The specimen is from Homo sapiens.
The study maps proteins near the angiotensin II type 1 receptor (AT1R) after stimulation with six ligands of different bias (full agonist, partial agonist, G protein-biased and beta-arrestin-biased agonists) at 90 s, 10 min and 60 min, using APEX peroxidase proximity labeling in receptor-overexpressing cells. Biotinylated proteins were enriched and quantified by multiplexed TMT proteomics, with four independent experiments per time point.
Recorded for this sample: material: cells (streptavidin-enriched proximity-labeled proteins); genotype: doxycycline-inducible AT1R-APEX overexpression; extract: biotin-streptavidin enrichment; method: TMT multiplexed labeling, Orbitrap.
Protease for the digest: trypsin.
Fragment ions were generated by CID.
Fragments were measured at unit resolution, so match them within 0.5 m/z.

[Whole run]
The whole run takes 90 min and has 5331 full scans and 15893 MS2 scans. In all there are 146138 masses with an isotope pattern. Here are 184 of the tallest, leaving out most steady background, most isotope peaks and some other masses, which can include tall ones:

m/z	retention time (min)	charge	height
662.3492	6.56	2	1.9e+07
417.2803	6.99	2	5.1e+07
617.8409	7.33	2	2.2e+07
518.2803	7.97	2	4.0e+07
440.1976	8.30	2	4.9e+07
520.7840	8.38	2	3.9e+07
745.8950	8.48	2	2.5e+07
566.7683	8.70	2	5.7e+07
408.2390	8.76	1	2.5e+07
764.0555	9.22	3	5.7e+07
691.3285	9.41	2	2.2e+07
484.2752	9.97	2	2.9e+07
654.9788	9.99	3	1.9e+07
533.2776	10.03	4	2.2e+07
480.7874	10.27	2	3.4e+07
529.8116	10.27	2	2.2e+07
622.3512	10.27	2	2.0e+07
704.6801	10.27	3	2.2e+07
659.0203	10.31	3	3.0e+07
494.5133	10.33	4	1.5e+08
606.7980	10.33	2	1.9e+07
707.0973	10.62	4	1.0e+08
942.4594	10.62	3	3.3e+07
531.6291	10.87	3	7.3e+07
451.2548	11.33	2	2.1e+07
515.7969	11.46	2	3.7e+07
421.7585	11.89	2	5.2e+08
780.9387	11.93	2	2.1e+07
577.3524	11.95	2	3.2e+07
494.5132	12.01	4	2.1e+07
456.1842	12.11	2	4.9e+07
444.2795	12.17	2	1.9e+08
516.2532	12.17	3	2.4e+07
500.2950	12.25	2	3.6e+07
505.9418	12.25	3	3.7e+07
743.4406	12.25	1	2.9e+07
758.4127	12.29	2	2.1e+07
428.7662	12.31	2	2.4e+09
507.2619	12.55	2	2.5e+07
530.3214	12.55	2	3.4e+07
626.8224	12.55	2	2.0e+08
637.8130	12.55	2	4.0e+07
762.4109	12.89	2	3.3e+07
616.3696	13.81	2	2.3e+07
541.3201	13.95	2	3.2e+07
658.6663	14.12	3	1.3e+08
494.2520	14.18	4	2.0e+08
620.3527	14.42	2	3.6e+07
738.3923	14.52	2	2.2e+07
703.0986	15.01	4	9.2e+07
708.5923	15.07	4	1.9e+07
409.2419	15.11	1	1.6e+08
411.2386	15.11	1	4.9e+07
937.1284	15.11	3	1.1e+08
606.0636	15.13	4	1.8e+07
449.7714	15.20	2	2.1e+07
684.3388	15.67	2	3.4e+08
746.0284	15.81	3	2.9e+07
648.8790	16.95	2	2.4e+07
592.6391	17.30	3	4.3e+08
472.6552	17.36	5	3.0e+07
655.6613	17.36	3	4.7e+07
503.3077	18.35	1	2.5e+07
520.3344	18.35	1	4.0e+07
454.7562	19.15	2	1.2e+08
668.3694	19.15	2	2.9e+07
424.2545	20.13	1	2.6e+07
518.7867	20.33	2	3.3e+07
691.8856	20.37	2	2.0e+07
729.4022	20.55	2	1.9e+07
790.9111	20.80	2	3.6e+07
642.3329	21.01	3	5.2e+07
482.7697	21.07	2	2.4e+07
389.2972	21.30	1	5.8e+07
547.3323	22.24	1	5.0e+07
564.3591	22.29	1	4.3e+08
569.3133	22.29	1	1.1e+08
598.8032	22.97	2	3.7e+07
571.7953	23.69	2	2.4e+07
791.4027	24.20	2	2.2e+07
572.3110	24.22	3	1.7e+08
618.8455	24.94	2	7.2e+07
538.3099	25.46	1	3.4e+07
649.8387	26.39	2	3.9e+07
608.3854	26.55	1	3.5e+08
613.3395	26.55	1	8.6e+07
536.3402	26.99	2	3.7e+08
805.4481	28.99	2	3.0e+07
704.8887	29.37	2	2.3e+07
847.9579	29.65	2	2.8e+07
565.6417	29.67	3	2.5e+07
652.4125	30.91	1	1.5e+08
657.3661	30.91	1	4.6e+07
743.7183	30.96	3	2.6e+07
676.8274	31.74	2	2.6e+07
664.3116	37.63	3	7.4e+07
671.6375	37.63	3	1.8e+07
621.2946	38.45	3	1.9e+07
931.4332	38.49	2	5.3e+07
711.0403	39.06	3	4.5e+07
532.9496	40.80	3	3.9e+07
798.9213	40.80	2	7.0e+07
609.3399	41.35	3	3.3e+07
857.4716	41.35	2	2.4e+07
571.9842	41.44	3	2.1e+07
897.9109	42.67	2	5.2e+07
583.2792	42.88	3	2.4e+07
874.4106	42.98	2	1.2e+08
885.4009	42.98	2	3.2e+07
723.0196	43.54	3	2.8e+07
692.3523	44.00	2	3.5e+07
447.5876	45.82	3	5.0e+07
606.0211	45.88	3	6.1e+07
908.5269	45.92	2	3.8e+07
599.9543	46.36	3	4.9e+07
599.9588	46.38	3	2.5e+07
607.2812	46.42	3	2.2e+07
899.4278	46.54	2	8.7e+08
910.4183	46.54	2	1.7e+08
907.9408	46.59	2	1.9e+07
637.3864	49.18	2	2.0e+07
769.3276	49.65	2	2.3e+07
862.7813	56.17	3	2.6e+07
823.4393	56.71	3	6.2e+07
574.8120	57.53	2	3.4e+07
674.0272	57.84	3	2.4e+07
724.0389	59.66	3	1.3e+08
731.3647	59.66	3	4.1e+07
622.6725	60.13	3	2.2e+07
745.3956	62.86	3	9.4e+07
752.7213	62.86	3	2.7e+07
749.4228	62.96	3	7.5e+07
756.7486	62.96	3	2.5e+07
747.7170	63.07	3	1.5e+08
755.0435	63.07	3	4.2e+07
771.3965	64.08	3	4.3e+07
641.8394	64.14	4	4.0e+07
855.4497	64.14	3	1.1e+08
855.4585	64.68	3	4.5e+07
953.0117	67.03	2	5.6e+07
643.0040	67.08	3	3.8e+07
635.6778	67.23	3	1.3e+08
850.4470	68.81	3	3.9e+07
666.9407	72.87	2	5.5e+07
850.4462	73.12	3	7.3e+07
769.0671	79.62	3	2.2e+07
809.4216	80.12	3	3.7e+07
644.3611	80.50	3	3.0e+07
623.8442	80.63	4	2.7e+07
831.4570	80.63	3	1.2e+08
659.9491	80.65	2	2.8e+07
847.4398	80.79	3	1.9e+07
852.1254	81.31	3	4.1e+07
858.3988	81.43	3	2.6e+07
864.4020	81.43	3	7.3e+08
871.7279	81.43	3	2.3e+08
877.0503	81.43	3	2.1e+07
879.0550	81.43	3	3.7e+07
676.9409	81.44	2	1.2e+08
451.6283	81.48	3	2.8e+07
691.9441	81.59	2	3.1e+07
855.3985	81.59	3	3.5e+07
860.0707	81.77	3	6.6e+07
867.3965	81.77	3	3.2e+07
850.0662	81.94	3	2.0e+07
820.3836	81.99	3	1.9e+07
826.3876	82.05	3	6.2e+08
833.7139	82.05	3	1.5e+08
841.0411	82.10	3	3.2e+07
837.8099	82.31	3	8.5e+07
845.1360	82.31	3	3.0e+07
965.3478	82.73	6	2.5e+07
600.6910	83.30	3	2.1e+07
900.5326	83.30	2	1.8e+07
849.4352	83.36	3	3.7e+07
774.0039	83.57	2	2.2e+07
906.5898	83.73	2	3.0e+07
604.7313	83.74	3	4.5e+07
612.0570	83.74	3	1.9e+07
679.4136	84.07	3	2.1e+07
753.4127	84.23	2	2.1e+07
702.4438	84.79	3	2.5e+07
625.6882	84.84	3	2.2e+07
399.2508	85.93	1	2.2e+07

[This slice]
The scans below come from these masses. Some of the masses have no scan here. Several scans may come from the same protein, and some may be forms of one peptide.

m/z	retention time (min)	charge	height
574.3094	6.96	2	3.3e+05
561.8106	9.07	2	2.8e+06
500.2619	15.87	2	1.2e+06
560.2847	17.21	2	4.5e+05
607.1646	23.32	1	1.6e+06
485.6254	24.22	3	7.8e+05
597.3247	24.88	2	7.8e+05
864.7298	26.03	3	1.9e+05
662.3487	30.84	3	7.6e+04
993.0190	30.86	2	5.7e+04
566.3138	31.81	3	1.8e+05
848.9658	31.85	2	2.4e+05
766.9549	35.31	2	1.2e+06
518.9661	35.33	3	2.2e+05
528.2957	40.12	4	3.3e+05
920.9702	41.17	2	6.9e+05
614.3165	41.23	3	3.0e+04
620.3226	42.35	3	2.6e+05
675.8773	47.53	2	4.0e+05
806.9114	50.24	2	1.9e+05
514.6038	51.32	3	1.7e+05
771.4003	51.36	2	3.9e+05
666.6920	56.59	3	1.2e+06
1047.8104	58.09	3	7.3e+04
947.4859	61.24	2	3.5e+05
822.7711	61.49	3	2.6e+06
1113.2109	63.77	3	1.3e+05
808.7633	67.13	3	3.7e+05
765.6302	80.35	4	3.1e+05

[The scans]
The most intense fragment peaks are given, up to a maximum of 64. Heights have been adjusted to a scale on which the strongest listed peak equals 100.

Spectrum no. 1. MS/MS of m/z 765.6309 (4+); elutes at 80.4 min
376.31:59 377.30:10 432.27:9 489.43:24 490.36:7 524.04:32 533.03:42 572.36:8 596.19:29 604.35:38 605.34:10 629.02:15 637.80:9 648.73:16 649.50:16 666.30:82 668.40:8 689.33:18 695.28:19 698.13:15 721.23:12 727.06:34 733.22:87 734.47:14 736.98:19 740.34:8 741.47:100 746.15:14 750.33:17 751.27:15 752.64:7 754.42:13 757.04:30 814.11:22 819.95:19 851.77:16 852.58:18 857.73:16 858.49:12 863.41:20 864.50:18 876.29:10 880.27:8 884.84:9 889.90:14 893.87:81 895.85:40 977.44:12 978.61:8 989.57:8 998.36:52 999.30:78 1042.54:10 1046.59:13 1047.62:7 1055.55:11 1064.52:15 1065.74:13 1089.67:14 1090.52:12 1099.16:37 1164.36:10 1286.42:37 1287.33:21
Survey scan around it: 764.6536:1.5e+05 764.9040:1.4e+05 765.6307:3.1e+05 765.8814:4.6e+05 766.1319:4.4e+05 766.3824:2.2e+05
Candidate: (tmt)-LDEYLNSPLPDEIDENSMEDIK(tmt) plus a sodium ion in place of a proton (+21.982 Da), site not determined
ID confidence: probable, 90%
Source protein: Chloride intracellular channel protein 4 (CLIC4, Q9Y696)
Peak identities: y1 376.31, y2 489.43, y3 604.35, y4 733.22, y13++ 893.87, y17++ 1099.16, b4 750.33, b5 863.41, b6 977.44, b7 1064.52, b13++ 876.29, b18++ 1164.36, b20++ 1286.42, b17-H2O++ 1089.67, y15++ or b15++ 998.36, y1 isotope 377.30, y2 isotope 490.36, y3 isotope 605.34, b6 isotope 978.61

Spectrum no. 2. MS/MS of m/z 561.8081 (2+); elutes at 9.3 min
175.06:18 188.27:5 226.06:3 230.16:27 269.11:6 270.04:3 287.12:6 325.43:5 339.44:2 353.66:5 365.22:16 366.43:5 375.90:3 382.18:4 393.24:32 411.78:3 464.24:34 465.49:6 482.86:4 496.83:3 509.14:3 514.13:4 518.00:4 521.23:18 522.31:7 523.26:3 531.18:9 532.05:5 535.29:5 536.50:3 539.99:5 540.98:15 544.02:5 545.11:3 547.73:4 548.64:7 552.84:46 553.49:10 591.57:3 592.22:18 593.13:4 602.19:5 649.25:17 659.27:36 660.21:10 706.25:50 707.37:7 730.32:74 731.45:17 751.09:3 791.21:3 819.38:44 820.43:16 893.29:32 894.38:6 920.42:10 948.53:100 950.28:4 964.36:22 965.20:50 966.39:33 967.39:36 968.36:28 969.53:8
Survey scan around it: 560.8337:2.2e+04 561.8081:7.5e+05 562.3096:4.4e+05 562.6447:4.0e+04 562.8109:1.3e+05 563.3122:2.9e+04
Candidate: (tmt)-YAGAGGLER
ID confidence: secure, 99%
Source protein: Uncharacterized protein C6orf132 (C6orf132, Q5T0Z8)
Peak identities: y1 175.06, y5 531.18, y6 602.19, y7 659.27, y8 730.32, b1 393.24, b2 464.24, b3 521.23, b4 592.22, b5 649.25, b6 706.25, b7 819.38, b8 948.53, y2-NH3 287.12, y5-NH3 514.13, a1 365.22, a8 920.42, p-H2O++ 552.84, b3 isotope 522.31, b4 isotope 593.13, y7 isotope 660.21, b6 isotope 707.37, y8 isotope 731.45, b7 isotope 820.43

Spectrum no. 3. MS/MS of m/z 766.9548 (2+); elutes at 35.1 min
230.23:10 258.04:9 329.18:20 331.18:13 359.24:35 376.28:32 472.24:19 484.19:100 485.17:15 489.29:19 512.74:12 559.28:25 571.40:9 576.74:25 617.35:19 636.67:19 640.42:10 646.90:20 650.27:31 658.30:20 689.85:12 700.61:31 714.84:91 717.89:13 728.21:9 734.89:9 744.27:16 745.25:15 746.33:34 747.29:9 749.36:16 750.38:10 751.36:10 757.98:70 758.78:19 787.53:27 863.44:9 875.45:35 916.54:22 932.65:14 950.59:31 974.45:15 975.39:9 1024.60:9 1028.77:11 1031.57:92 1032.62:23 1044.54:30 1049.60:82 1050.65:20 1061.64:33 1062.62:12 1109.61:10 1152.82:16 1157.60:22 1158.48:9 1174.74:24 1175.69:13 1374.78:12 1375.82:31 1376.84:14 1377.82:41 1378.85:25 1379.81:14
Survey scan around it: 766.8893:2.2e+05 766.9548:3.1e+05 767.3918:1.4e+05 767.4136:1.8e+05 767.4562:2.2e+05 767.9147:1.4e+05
Candidate: (tmt)-ELSVEEQIK(tmt)
ID confidence: secure, 99%
Source protein: LIM domain and actin-binding protein 1 (LIMA1, Q9UHB6)
Peak identities: y1 376.28, y2 489.29, y3 617.35, y4 746.33, y5 875.45, y6 974.45, y7 1061.64, y8 1174.74, b1 359.24, b2 472.24, b3 559.28, b4 658.30, b5 787.53, b6 916.54, b7 1044.54, b8 1157.60, b4-H2O 640.42, a1 331.18, p-H2O++ 757.98, y4 isotope 747.29, y6 isotope 975.39, y7 isotope 1062.62, b8 isotope 1158.48, y8 isotope 1175.69

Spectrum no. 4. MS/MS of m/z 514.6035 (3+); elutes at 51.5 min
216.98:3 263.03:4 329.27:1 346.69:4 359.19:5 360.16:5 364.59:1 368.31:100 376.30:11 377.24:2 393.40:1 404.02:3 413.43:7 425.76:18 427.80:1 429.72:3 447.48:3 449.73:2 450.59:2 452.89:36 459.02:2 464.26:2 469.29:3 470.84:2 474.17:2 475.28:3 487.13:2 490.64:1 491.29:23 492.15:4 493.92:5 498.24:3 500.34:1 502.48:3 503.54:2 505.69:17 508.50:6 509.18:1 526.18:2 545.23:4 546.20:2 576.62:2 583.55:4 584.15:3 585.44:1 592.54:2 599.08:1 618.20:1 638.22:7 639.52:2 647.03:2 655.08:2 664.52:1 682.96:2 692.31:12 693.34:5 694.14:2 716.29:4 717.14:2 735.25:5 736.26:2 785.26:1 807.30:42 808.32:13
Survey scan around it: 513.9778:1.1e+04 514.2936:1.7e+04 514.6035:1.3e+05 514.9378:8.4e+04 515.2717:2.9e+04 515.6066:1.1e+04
Candidate: (tmt)-DEAFDPFDK(tmt)
ID confidence: secure, 99%
Source protein: 1-phosphatidylinositol 4,5-bisphosphate phosphodiesterase gamma-1 (PLCG1, P19174)
Peak identities: y1 376.30, y2 491.29, y4++ 368.31, y5++ 425.76, b2 474.17, b3 545.23, b4 692.31, b4++ 346.69, b5 807.30, b6++ 452.89, y1 isotope 377.24, y2 isotope 492.15, b3 isotope 546.20, b4 isotope 693.34, b5 isotope 808.32

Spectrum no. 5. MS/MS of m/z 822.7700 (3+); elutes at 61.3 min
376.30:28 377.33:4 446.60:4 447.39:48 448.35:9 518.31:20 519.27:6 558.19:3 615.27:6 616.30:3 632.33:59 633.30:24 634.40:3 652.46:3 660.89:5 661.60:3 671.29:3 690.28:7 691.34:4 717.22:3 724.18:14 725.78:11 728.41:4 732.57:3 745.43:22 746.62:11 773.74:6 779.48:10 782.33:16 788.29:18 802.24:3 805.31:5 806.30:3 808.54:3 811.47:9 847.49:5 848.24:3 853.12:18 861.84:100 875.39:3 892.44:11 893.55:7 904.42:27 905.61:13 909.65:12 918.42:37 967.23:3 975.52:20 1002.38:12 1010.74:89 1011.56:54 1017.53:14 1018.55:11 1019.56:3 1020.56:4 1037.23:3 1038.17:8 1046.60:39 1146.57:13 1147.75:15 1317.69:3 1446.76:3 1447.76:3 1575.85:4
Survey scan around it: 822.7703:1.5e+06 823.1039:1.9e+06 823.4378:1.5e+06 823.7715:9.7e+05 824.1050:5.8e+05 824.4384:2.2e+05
Candidate: (tmt)-SAPM(ox)LGGC(cam)QLGFGAPSSLNK(tmt)
ID confidence: outside chance, 25%
Source protein: Zinc finger protein GLI2 (GLI2, P10070), if the peptide is right
Peak identities: y1 376.30, y15++ 861.84, y16++ 918.42, b4 632.33, b5 745.43, b11 1317.69, b12-H2O 1446.76, b14-NH3 1575.85, y12++ or b12-H2O++ 724.18, y1 isotope 377.33, b4 isotope 633.30, b5 isotope 746.62

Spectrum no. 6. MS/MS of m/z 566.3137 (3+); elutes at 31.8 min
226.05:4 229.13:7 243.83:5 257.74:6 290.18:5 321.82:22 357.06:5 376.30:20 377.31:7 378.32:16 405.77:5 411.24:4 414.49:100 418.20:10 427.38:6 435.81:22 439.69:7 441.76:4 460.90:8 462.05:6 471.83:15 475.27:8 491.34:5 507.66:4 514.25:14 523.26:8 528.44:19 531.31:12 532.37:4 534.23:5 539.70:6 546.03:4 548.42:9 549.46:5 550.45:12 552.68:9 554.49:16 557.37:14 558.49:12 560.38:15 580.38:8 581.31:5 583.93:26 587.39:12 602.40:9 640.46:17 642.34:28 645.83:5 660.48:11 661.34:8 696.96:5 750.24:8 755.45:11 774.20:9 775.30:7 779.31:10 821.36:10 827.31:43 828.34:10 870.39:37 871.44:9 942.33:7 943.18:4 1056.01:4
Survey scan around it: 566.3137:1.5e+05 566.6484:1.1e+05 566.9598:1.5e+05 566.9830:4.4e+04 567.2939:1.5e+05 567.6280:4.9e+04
Candidate: (tmt)-GQVQLDPQALQDR
ID confidence: secure, 99%
Source protein: Breakpoint cluster region protein (BCR, P11274)
Peak identities: y2 290.18, y3 418.20, y4 531.31, y5 602.40, y7 827.31, y7++ 414.49, y8 942.33, y8++ 471.83, y9++ 528.44, b3 514.25, b4 642.34, b4++ 321.82, b5 755.45, b5++ 378.32, b6 870.39, b6++ 435.81, b8++ 548.42, b9++ 583.93, b10++ 640.46, b7-H2O++ 475.27, p-H2O+++ 560.38, y4 isotope 532.37, y7 isotope 828.34, b6 isotope 871.44, y8 isotope 943.18

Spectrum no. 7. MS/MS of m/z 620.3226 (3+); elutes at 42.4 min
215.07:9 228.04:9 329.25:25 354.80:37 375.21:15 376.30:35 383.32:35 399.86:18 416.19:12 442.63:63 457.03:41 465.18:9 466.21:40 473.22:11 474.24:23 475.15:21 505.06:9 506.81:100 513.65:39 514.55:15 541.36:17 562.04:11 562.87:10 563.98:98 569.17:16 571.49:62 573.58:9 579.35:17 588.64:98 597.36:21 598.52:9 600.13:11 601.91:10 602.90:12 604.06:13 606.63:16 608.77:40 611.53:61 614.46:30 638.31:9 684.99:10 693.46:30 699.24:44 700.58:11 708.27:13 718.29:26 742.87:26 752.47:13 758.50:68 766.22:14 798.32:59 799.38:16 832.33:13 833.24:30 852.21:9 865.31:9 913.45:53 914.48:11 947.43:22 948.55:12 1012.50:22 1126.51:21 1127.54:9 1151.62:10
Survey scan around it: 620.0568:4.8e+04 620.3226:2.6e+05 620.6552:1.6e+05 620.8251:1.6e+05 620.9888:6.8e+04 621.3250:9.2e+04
Candidate: (tmt)-VHLEGFNDEDVISR
ID confidence: secure, 99%
Source protein: Afadin- and alpha-actinin-binding protein (SSX2IP, Q9Y2D8)
Peak identities: y3 375.21, y4 474.24, y6 718.29, y7 833.24, y8 947.43, b1 329.25, b2 466.21, b3 579.35, b4 708.27, b4++ 354.80, b5++ 383.32, b6++ 457.03, b7++ 513.65, b8++ 571.49, b10++ 693.46, b11++ 742.87, p-H2O+++ 614.46, y8 isotope 948.55

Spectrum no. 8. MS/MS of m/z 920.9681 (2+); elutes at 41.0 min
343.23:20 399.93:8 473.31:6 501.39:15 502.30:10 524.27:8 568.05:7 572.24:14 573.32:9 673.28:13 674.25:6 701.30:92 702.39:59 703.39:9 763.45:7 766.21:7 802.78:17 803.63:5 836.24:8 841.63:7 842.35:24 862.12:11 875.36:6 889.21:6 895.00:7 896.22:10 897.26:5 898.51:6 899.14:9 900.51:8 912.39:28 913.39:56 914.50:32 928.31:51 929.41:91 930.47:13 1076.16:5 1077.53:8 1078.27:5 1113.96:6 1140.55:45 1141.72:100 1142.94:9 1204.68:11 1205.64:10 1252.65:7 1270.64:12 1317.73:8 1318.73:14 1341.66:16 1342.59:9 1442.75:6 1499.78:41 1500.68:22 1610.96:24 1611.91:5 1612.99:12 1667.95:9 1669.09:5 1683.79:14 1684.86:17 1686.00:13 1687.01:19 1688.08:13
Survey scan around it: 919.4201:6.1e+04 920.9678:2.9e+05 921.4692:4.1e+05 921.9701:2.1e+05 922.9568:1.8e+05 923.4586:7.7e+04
Candidate: (tmt)-IGTAEPDYGALYEGR
ID confidence: secure, 99%
Source protein: 1-phosphatidylinositol 4,5-bisphosphate phosphodiesterase gamma-1 (PLCG1, P19174)
Peak identities: y4 524.27, y8 928.31, y10 1140.55, b1 343.23, b3 501.39, b4 572.24, b5 701.30, b7 913.39, b10 1204.68, b11 1317.73, y11-NH3 1252.65, a3 473.31, a5 673.28, b7 isotope 914.50, b10 isotope 1205.64

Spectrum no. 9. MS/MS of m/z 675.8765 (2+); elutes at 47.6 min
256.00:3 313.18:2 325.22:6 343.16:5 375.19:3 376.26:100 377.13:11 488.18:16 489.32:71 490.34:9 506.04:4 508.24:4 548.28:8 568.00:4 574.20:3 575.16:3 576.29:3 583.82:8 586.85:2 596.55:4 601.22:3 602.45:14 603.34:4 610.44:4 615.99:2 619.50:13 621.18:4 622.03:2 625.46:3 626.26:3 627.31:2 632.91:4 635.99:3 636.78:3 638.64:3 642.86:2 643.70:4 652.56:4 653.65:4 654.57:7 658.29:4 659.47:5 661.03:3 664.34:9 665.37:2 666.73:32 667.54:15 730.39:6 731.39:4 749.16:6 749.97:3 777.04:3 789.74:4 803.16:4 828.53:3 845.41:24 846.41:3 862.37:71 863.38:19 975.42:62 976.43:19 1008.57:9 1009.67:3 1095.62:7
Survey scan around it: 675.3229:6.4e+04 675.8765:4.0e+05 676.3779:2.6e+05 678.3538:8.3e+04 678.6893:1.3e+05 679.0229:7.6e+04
Candidate: (ac)-AAASYDQLLK(tmt)
ID confidence: secure, 99%
Source protein: Adenomatous polyposis coli protein (APC, P25054)
Peak identities: y1 376.26, y2 489.32, y3 602.45, y4 730.39, y5 845.41, y6 1008.57, y7 1095.62, y7++ 548.28, y8++ 583.82, y9++ 619.50, b3 256.00, b4 343.16, b6 621.18, b8 862.37, b9 975.42, y5-NH3 828.53, b4-H2O 325.22, b5-H2O 488.18, p-H2O++ 666.73, y1 isotope 377.13, y2 isotope 490.34, b6 isotope 622.03, y5 isotope 846.41, b8 isotope 863.38, b9 isotope 976.43, y6 isotope 1009.67

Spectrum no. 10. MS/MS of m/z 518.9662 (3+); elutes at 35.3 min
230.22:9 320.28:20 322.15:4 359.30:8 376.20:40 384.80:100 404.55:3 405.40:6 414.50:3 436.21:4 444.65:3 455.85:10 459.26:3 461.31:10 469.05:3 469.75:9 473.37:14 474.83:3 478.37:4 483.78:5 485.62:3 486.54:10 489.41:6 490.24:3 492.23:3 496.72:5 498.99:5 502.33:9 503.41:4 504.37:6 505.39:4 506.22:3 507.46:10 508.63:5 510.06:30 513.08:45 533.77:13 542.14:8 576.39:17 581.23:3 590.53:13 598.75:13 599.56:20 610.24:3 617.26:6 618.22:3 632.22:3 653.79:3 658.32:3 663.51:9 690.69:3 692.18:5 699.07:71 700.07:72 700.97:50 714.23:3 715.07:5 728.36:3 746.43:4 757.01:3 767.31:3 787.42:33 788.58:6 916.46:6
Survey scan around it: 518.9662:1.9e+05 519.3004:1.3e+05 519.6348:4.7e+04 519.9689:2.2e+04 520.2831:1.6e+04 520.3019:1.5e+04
Compared with scan 3, this peptide measures about 21.98 Da heavier. Recurring here: that scan's b4, b5, y1, y2 and y3.
Candidate: (tmt)-ELSVEEQIK(tmt) + a sodium ion in place of a proton (+21.982 Da) (site open)
ID confidence: probable, 90%
Source protein: LIM domain and actin-binding protein 1 (LIMA1, Q9UHB6)
Peak identities: y1 376.20, y2 489.41, y3 617.26, y4++ 384.80, y6++ 498.99, y7++ 542.14, y8++ 598.75, b4 658.32, b5 787.42, b6++ 469.75, b8++ 590.53, p-H2O+++ 513.08, y3 isotope 618.22, b5 isotope 788.58

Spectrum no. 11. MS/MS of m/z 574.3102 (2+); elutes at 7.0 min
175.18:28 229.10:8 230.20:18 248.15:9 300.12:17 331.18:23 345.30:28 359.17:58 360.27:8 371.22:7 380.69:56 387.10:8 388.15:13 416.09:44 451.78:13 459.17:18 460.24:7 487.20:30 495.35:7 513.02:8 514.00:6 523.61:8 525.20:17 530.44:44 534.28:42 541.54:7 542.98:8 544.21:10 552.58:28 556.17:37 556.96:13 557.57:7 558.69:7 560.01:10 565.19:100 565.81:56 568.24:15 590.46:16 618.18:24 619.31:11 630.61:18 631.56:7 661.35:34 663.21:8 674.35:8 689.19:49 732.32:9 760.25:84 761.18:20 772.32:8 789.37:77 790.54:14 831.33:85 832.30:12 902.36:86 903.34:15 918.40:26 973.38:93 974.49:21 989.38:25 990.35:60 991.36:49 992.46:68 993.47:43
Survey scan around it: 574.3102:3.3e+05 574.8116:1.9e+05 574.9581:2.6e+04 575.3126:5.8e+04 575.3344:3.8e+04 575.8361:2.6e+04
Candidate: (tmt)-EQMAAAAAR
ID confidence: secure, 99%
Source protein: Serine/threonine-protein kinase LATS1 (LATS1, O95835)
Peak identities: y1 175.18, y4 388.15, y5++ 230.20, y7 661.35, y8 789.37, b1 359.17, b2 487.20, b3 618.18, b4 689.19, b5 760.25, b6 831.33, b7 902.36, b8 973.38, y2-NH3 229.10, y3-NH3 300.12, y4-NH3 371.22, y8-NH3 772.32, a1 331.18, a5 732.32, y5 or a2 459.17, p-H2O++ 565.19, b1 isotope 360.27, b3 isotope 619.31, b5 isotope 761.18, y8 isotope 790.54, b6 isotope 832.30, b7 isotope 903.34, b8 isotope 974.49

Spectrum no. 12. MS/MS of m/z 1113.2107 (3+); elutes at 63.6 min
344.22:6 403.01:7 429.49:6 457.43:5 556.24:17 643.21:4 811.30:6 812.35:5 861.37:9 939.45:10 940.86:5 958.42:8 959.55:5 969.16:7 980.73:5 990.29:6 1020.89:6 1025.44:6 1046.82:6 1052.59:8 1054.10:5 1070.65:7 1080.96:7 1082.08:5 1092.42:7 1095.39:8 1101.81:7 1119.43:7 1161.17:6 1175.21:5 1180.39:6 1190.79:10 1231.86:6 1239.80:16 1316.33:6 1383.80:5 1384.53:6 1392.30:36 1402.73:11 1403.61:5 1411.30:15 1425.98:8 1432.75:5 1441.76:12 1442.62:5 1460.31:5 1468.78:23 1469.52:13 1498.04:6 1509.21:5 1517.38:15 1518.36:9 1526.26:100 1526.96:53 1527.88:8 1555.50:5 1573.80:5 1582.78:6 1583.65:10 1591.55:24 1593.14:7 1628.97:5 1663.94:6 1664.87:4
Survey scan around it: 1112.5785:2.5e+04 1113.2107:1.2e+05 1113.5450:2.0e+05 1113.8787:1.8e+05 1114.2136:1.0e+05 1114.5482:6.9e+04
Candidate: unidentified

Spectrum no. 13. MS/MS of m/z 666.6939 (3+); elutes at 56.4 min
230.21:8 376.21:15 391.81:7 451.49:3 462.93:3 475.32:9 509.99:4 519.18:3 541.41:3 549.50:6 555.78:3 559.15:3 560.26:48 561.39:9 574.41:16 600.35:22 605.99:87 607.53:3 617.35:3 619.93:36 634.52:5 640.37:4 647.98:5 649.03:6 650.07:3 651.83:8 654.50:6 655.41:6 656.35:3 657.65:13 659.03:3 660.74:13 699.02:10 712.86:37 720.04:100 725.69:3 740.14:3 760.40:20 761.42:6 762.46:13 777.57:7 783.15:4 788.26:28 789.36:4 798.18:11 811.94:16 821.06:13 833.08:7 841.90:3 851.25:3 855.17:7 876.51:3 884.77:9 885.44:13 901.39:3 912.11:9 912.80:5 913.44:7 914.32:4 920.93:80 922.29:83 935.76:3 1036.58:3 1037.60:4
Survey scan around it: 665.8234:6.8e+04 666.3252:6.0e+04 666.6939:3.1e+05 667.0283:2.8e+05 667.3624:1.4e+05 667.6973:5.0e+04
Candidate: (tmt)-SQDVELWEGEVVK(tmt) plus a sodium ion in place of a proton (+21.982 Da), site not determined
ID confidence: probable, 90%
Source protein: LIM domain and actin-binding protein 1 (LIMA1, Q9UHB6)
Peak identities: y1 376.21, y2 475.32, y3 574.41, y5 760.40, y7++ 549.50, y8++ 605.99, y10++ 720.04, y11++ 777.57, b3 560.26, b5 788.26, b6 901.39, b8++ 619.93, b10++ 712.86, b11++ 762.46, b12++ 811.94, p-H2O+++ 660.74, b3 isotope 561.39, y5 isotope 761.42, b5 isotope 789.36

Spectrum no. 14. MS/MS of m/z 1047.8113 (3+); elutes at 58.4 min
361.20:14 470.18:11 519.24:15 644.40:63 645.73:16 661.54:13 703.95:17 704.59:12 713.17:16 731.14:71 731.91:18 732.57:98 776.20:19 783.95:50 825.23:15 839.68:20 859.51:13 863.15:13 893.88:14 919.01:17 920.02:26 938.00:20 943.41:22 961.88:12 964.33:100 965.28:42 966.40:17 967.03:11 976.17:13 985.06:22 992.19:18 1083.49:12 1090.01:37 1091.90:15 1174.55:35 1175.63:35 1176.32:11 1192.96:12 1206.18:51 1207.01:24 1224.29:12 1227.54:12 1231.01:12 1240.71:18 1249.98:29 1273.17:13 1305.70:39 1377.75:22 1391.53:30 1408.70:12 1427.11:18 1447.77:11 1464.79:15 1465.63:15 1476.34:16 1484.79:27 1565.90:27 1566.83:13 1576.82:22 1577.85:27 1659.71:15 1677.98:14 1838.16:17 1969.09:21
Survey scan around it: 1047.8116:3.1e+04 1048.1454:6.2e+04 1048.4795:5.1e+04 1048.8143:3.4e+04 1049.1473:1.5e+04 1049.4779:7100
Candidate: (tmt)-MSAQESTPIMN(deam)GVTGPDGEDYSPWADR
ID confidence: uncertain, 55%
Source protein: BAR/IMD domain-containing adapter protein 2 (BAIAP2, Q9UQB8), if the peptide is right
Peak identities: y5 644.40, y6 731.14, y12++ 704.59, y13 1464.79, y13++ 732.57, y14 1565.90, y17++ 919.01, b3 519.24, b7 964.33, b9 1174.55, b10 1305.70, b13 1576.82, b14 1677.98, b14++ 839.68, b21++ 1206.18, b22++ 1249.98, b25++ 1427.11, b22-H2O++ 1240.71, y3 or b1 361.20, y26++ or b24++ 1391.53, b7 isotope 965.28, y13 isotope 1465.63, y14 isotope 1566.83, b13 isotope 1577.85

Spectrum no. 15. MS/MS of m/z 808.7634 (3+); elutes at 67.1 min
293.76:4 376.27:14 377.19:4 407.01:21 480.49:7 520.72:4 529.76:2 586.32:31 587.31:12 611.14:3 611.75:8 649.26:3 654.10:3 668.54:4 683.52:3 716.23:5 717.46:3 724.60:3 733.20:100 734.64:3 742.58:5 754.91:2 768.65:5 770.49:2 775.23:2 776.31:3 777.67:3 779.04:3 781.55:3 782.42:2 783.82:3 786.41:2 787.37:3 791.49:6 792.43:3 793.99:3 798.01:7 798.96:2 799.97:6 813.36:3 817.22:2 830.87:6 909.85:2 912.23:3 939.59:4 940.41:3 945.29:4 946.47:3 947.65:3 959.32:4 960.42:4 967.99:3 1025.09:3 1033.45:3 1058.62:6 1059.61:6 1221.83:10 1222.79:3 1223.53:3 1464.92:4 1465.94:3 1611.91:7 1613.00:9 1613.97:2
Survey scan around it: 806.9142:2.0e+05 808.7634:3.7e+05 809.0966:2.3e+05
Candidate: (tmt)-QETEVELYNEFPEPIK(tmt) via the M+1 peak
ID confidence: outside chance, 25%
Could also be: (tmt)-QETEVELYN(deam)EFPEPIK(tmt), outside chance, 5%; (tmt)-Q(deam)ETEVELYNEFPEPIK(tmt), outside chance, 5%
Source protein: Ras-related protein Rab-7a (RAB7A, P51149), if the peptide is right
Peak identities (first sequence): y1 376.27, y3 586.32, y5++ 407.01, y9++ 683.52, y15++ 1033.45, b7 1058.62, b8 1221.83, b9++ 668.54, b10++ 733.20, b11 1611.91, b14++ 967.99, y1 isotope 377.19, y3 isotope 587.31, b8 isotope 1222.79

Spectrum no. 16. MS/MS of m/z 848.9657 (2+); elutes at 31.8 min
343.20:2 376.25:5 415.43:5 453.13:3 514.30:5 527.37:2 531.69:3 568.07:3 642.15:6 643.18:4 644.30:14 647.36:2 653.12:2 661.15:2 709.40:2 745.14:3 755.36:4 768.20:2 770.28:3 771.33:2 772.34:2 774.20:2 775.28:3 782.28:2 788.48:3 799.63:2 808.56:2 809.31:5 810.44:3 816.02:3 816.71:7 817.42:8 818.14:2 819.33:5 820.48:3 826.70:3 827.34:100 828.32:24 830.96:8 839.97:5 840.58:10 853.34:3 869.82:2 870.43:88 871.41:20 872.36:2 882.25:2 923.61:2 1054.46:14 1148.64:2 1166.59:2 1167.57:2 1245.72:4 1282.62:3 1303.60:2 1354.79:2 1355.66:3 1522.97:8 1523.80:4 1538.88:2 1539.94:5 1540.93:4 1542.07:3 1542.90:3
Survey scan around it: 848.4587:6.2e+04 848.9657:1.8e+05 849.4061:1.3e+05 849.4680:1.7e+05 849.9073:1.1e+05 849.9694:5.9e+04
The same neutral mass as scan 6, in a different charge state and at about the same time. Shared peaks include scan 6's b3, b5, b6 and y7.
Candidate: (tmt)-GQVQLDPQALQDR
ID confidence: secure, 99%
Source protein: Breakpoint cluster region protein (BCR, P11274)
Peak identities: y7 827.34, y11 1282.62, b3 514.30, b5 755.36, b6 870.43, b9 1166.59, y7-H2O 809.31, b6-NH3 853.34, b9-H2O 1148.64, p-H2O++ 839.97, y7 isotope 828.32, b6 isotope 871.41, b9 isotope 1167.57

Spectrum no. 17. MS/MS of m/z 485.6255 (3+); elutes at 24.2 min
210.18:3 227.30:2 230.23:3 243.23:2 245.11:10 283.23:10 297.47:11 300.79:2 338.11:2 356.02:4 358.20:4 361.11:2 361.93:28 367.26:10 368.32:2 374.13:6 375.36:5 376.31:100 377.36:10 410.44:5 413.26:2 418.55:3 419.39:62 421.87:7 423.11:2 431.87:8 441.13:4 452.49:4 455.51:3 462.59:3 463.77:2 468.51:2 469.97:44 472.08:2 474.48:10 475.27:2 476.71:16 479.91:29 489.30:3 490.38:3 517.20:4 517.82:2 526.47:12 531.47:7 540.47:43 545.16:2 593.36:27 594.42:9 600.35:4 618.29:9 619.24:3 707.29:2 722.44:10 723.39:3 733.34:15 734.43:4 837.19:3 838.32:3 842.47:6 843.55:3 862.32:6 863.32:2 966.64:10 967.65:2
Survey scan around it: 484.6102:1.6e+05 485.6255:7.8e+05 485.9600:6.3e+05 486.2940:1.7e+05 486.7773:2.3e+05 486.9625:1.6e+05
Candidate: (tmt)-HIIEDEIK(tmt)
ID confidence: secure, 99%
Source protein: Adenomatous polyposis coli protein (APC, P25054)
Peak identities: y1 376.31, y2 489.30, y2++ 245.11, y3 618.29, y4 733.34, y5 862.32, y5++ 431.87, b3 593.36, b3++ 297.47, b4 722.44, b4++ 361.93, b5++ 419.39, b6 966.64, b7++ 540.47, y3-H2O 600.35, b1 or y4++ 367.26, y1 isotope 377.36, b3 isotope 594.42, y3 isotope 619.24, b4 isotope 723.39, y4 isotope 734.43, y5 isotope 863.32, b6 isotope 967.65

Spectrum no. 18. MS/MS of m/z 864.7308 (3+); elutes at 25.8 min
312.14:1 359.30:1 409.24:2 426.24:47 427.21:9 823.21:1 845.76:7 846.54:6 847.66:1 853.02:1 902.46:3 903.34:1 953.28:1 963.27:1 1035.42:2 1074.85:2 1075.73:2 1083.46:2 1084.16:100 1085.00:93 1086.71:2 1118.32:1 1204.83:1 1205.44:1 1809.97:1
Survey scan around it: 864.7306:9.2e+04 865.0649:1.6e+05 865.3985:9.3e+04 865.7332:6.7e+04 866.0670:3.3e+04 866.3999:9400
Candidate: (tmt)-EC(cam)RPGGSC(cam)APC(cam)GGDLTFDPGPR
ID confidence: probable, 90%
Source protein: Ephrin type-B receptor 4 (EPHB4, P54760)
Peak identities: y4 426.24, b1 359.30, b18++ 1084.16, y4 isotope 427.21

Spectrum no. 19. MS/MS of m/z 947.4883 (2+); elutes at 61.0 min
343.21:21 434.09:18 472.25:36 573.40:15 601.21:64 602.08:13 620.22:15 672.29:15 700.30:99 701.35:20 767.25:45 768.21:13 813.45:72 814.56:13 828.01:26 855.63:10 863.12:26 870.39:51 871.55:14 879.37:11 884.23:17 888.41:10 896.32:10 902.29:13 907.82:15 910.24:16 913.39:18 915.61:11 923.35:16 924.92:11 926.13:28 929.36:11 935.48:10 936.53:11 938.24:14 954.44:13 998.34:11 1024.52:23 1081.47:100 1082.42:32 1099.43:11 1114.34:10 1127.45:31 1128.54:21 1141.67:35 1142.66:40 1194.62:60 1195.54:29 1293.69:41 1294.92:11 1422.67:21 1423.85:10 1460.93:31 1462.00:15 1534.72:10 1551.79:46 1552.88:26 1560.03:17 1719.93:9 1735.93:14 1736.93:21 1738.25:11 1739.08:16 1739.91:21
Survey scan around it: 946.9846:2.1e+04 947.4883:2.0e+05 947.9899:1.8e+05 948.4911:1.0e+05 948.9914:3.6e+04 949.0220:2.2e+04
Candidate: (tmt)-IEEVIGAGEFGEVC(cam)R
ID confidence: secure, 99%
Source protein: Ephrin type-B receptor 4 (EPHB4, P54760) (or a close relative)
Peak identities: y3 434.09, y5 620.22, y6 767.25, y7 896.32, y9 1024.52, y10 1081.47, y11 1194.62, y12 1293.69, y13 1422.67, y14 1551.79, b1 343.21, b2 472.25, b3 601.21, b4 700.30, b5 813.45, b6 870.39, b8 998.34, b9 1127.45, b12 1460.93, b13 1560.03, b14 1719.93, y7-NH3 879.37, y14-NH3 1534.72, a3 573.40, a4 672.29, b3 isotope 602.08, b4 isotope 701.35, y6 isotope 768.21, b5 isotope 814.56, b6 isotope 871.55, y10 isotope 1082.42, b9 isotope 1128.54, y11 isotope 1195.54, y13 isotope 1423.85, b12 isotope 1462.00, y14 isotope 1552.88

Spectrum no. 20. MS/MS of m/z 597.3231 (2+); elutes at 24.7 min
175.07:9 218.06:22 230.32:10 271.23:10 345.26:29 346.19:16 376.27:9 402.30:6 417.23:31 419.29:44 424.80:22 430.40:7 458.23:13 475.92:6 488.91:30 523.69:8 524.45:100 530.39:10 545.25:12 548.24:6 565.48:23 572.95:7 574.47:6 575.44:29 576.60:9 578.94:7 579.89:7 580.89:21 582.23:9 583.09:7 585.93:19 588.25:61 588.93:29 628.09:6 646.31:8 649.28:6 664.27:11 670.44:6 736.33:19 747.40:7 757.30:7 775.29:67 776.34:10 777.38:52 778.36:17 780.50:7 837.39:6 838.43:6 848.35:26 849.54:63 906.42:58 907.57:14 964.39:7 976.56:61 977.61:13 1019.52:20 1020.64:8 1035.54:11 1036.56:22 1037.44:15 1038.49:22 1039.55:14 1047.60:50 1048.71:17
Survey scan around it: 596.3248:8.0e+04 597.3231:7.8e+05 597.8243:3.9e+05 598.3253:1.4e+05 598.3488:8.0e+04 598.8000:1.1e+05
Candidate: (tmt)-DISTEMIR
ID confidence: secure, 99%
Source protein: Disks large-associated protein 5 (DLGAP5, Q15398)
Peak identities: y1 175.07, y3 419.29, y4 548.24, y5 649.28, y6 736.33, y7 849.54, b1 345.26, b2 458.23, b3 545.25, b4 646.31, b5 775.29, b6 906.42, b7 1019.52, y2-NH3 271.23, y3-NH3 402.30, b5-H2O 757.30, a2 430.40, a5 747.40, p-H2O++ 588.25, b5 isotope 776.34, b6 isotope 907.57, b7 isotope 1020.64

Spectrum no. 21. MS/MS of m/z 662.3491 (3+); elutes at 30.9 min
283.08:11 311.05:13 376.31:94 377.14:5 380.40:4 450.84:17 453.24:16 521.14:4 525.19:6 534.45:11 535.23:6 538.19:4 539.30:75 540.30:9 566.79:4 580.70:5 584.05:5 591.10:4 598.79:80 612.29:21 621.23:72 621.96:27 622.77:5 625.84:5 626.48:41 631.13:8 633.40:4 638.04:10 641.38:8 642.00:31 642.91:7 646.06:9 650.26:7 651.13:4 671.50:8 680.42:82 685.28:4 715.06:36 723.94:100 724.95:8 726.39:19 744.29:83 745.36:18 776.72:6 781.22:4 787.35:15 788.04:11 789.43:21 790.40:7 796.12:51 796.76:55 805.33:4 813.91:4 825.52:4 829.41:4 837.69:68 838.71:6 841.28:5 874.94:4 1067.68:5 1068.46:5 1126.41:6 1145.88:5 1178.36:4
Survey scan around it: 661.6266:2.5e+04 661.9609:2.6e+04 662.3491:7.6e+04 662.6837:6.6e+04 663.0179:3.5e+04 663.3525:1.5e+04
Candidate: (tmt)-ALQDSPPEEYSYK(tmt)
ID confidence: secure, 99%
Source protein: Choline/ethanolamine transporter FLVCR1 (FLVCR1, Q9Y5Y0)
Peak identities: y1 376.31, y2 539.30, y3 626.48, y4 789.43, y8++ 621.23, b5 744.29, b8 1067.68, b8++ 534.45, b9++ 598.79, b10++ 680.42, b11++ 723.94, b12++ 805.33, y8-H2O++ 612.29, b5-H2O 726.39, b11-H2O++ 715.06, y1 isotope 377.14, y2 isotope 540.30, b5 isotope 745.36, y4 isotope 790.40

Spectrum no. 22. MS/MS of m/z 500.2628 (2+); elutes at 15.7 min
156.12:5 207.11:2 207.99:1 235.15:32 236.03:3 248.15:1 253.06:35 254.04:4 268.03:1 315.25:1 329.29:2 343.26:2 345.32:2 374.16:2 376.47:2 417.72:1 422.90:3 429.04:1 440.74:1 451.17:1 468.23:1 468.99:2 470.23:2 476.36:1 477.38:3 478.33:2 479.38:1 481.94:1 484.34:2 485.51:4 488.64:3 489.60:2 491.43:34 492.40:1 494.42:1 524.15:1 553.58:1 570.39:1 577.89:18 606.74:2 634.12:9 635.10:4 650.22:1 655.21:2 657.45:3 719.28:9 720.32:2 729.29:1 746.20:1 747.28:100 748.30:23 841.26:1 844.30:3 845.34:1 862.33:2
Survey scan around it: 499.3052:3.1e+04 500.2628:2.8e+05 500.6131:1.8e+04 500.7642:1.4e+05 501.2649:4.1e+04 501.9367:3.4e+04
Candidate: (tmt)-DMTGLPH
ID confidence: secure, 99%
Source protein: Arf-GAP domain and FG repeat-containing protein 1 (AGFG1, P52594)
Peak identities: y1 156.12, y2 253.06, b4 634.12, b5 747.28, b6 844.30, y2-H2O 235.15, a5 719.28, p-H2O++ 491.43, b4 isotope 635.10, b5 isotope 748.30, b6 isotope 845.34

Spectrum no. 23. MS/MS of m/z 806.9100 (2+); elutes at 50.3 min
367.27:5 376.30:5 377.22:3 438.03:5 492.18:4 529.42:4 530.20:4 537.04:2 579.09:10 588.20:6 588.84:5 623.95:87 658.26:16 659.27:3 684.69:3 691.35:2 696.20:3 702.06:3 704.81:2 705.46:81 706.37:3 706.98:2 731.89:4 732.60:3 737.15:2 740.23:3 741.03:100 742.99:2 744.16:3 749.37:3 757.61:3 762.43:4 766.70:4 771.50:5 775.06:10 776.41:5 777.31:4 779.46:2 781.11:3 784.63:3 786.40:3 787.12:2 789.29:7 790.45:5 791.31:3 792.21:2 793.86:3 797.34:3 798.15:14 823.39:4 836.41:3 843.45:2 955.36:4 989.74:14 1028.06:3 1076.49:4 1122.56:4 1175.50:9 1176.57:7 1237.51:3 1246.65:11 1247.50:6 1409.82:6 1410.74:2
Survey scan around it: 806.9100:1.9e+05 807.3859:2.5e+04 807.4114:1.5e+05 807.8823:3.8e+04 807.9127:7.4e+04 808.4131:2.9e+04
Candidate: (tmt)-AIDEPSFSVAYAN
ID confidence: secure, 99%
Source protein: Eukaryotic translation initiation factor 4 gamma 3 (EIF4G3, O43432)
Peak identities: y3 367.27, y4 438.03, y6 623.95, y9 955.36, b3 529.42, b4 658.26, b7 989.74, b8 1076.49, b9 1175.50, b10 1246.65, b11 1409.82, p-H2O++ 798.15, b4 isotope 659.27, b9 isotope 1176.57, b10 isotope 1247.50, b11 isotope 1410.74

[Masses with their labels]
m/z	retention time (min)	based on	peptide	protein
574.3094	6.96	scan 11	(tmt)-EQMAAAAAR	LATS1
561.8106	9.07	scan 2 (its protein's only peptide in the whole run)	(tmt)-YAGAGGLER	C6orf132 (rests on one peptide)
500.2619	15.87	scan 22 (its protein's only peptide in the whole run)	(tmt)-DMTGLPH	AGFG1 (rests on one peptide)
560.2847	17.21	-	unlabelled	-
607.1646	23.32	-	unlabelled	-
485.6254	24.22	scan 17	(tmt)-HIIEDEIK(tmt)	APC
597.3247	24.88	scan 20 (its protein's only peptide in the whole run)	(tmt)-DISTEMIR	DLGAP5 (rests on one peptide)
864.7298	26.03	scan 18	(tmt)-EC(cam)RPGGSC(cam)APC(cam)GGDLTFDPGPR	EPHB4
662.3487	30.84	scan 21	(tmt)-ALQDSPPEEYSYK(tmt)	FLVCR1
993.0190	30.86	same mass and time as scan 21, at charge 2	(tmt)-ALQDSPPEEYSYK(tmt)	FLVCR1
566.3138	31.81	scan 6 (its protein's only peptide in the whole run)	(tmt)-GQVQLDPQALQDR	BCR (rests on one peptide)
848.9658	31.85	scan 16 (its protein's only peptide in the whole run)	(tmt)-GQVQLDPQALQDR	BCR (rests on one peptide)
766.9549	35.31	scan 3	(tmt)-ELSVEEQIK(tmt)	LIMA1
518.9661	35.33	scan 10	(tmt)-ELSVEEQIK(tmt) with a sodium ion in place of a proton (+21.982 Da) (unlocalised)	LIMA1
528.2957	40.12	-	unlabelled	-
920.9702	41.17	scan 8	(tmt)-IGTAEPDYGALYEGR	PLCG1
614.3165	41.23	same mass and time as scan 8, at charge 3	(tmt)-IGTAEPDYGALYEGR	PLCG1
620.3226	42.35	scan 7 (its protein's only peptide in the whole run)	(tmt)-VHLEGFNDEDVISR	SSX2IP (rests on one peptide)
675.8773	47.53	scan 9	(ac)-AAASYDQLLK(tmt)	APC
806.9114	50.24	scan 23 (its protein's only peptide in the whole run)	(tmt)-AIDEPSFSVAYAN	EIF4G3 (rests on one peptide)
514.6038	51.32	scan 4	(tmt)-DEAFDPFDK(tmt)	PLCG1
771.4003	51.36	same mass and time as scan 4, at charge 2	(tmt)-DEAFDPFDK(tmt)	PLCG1
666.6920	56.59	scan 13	(tmt)-SQDVELWEGEVVK(tmt) + a sodium ion in place of a proton (+21.982 Da) (site open)	LIMA1
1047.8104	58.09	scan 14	(tmt)-MSAQESTPIMN(deam)GVTGPDGEDYSPWADR (uncertain)	BAIAP2, if the peptide is right
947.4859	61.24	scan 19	(tmt)-IEEVIGAGEFGEVC(cam)R	EPHB4 (or a close relative)
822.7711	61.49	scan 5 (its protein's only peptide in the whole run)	(tmt)-SAPM(ox)LGGC(cam)QLGFGAPSSLNK(tmt) (only a guess)	GLI2, if the peptide is right (rests on one peptide)
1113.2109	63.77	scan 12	unlabelled	-
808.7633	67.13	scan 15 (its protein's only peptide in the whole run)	(tmt)-QETEVELYNEFPEPIK(tmt) via the M+1 peak (only a guess)	RAB7A, if the peptide is right (rests on one peptide)
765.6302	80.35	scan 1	(tmt)-LDEYLNSPLPDEIDENSMEDIK(tmt) with a sodium ion in place of a proton (+21.982 Da); the site is not settled	CLIC4

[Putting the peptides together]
- Scans 3, 10 and 13: 2 peptides of LIM domain and actin-binding protein 1 (LIMA1, Q9UHB6). These scans cover residues 726-747 of its 759 residues.
- Scans 4 and 8: 2 peptides of 1-phosphatidylinositol 4,5-bisphosphate phosphodiesterase gamma-1 (PLCG1, P19174). These scans cover residues 764-778 and 1071-1079 of its 1290 residues.
- Scans 9 and 17: 2 peptides of Adenomatous polyposis coli protein (APC, P25054). These scans cover residues 2-11 and 1054-1061 of its 2843 residues.
- Scans 18 and 19: 2 peptides of Ephrin type-B receptor 4 (EPHB4, P54760). These scans cover residues 363-384 and 617-631 of its 987 residues. 1 of the peptides could also come from a close relative.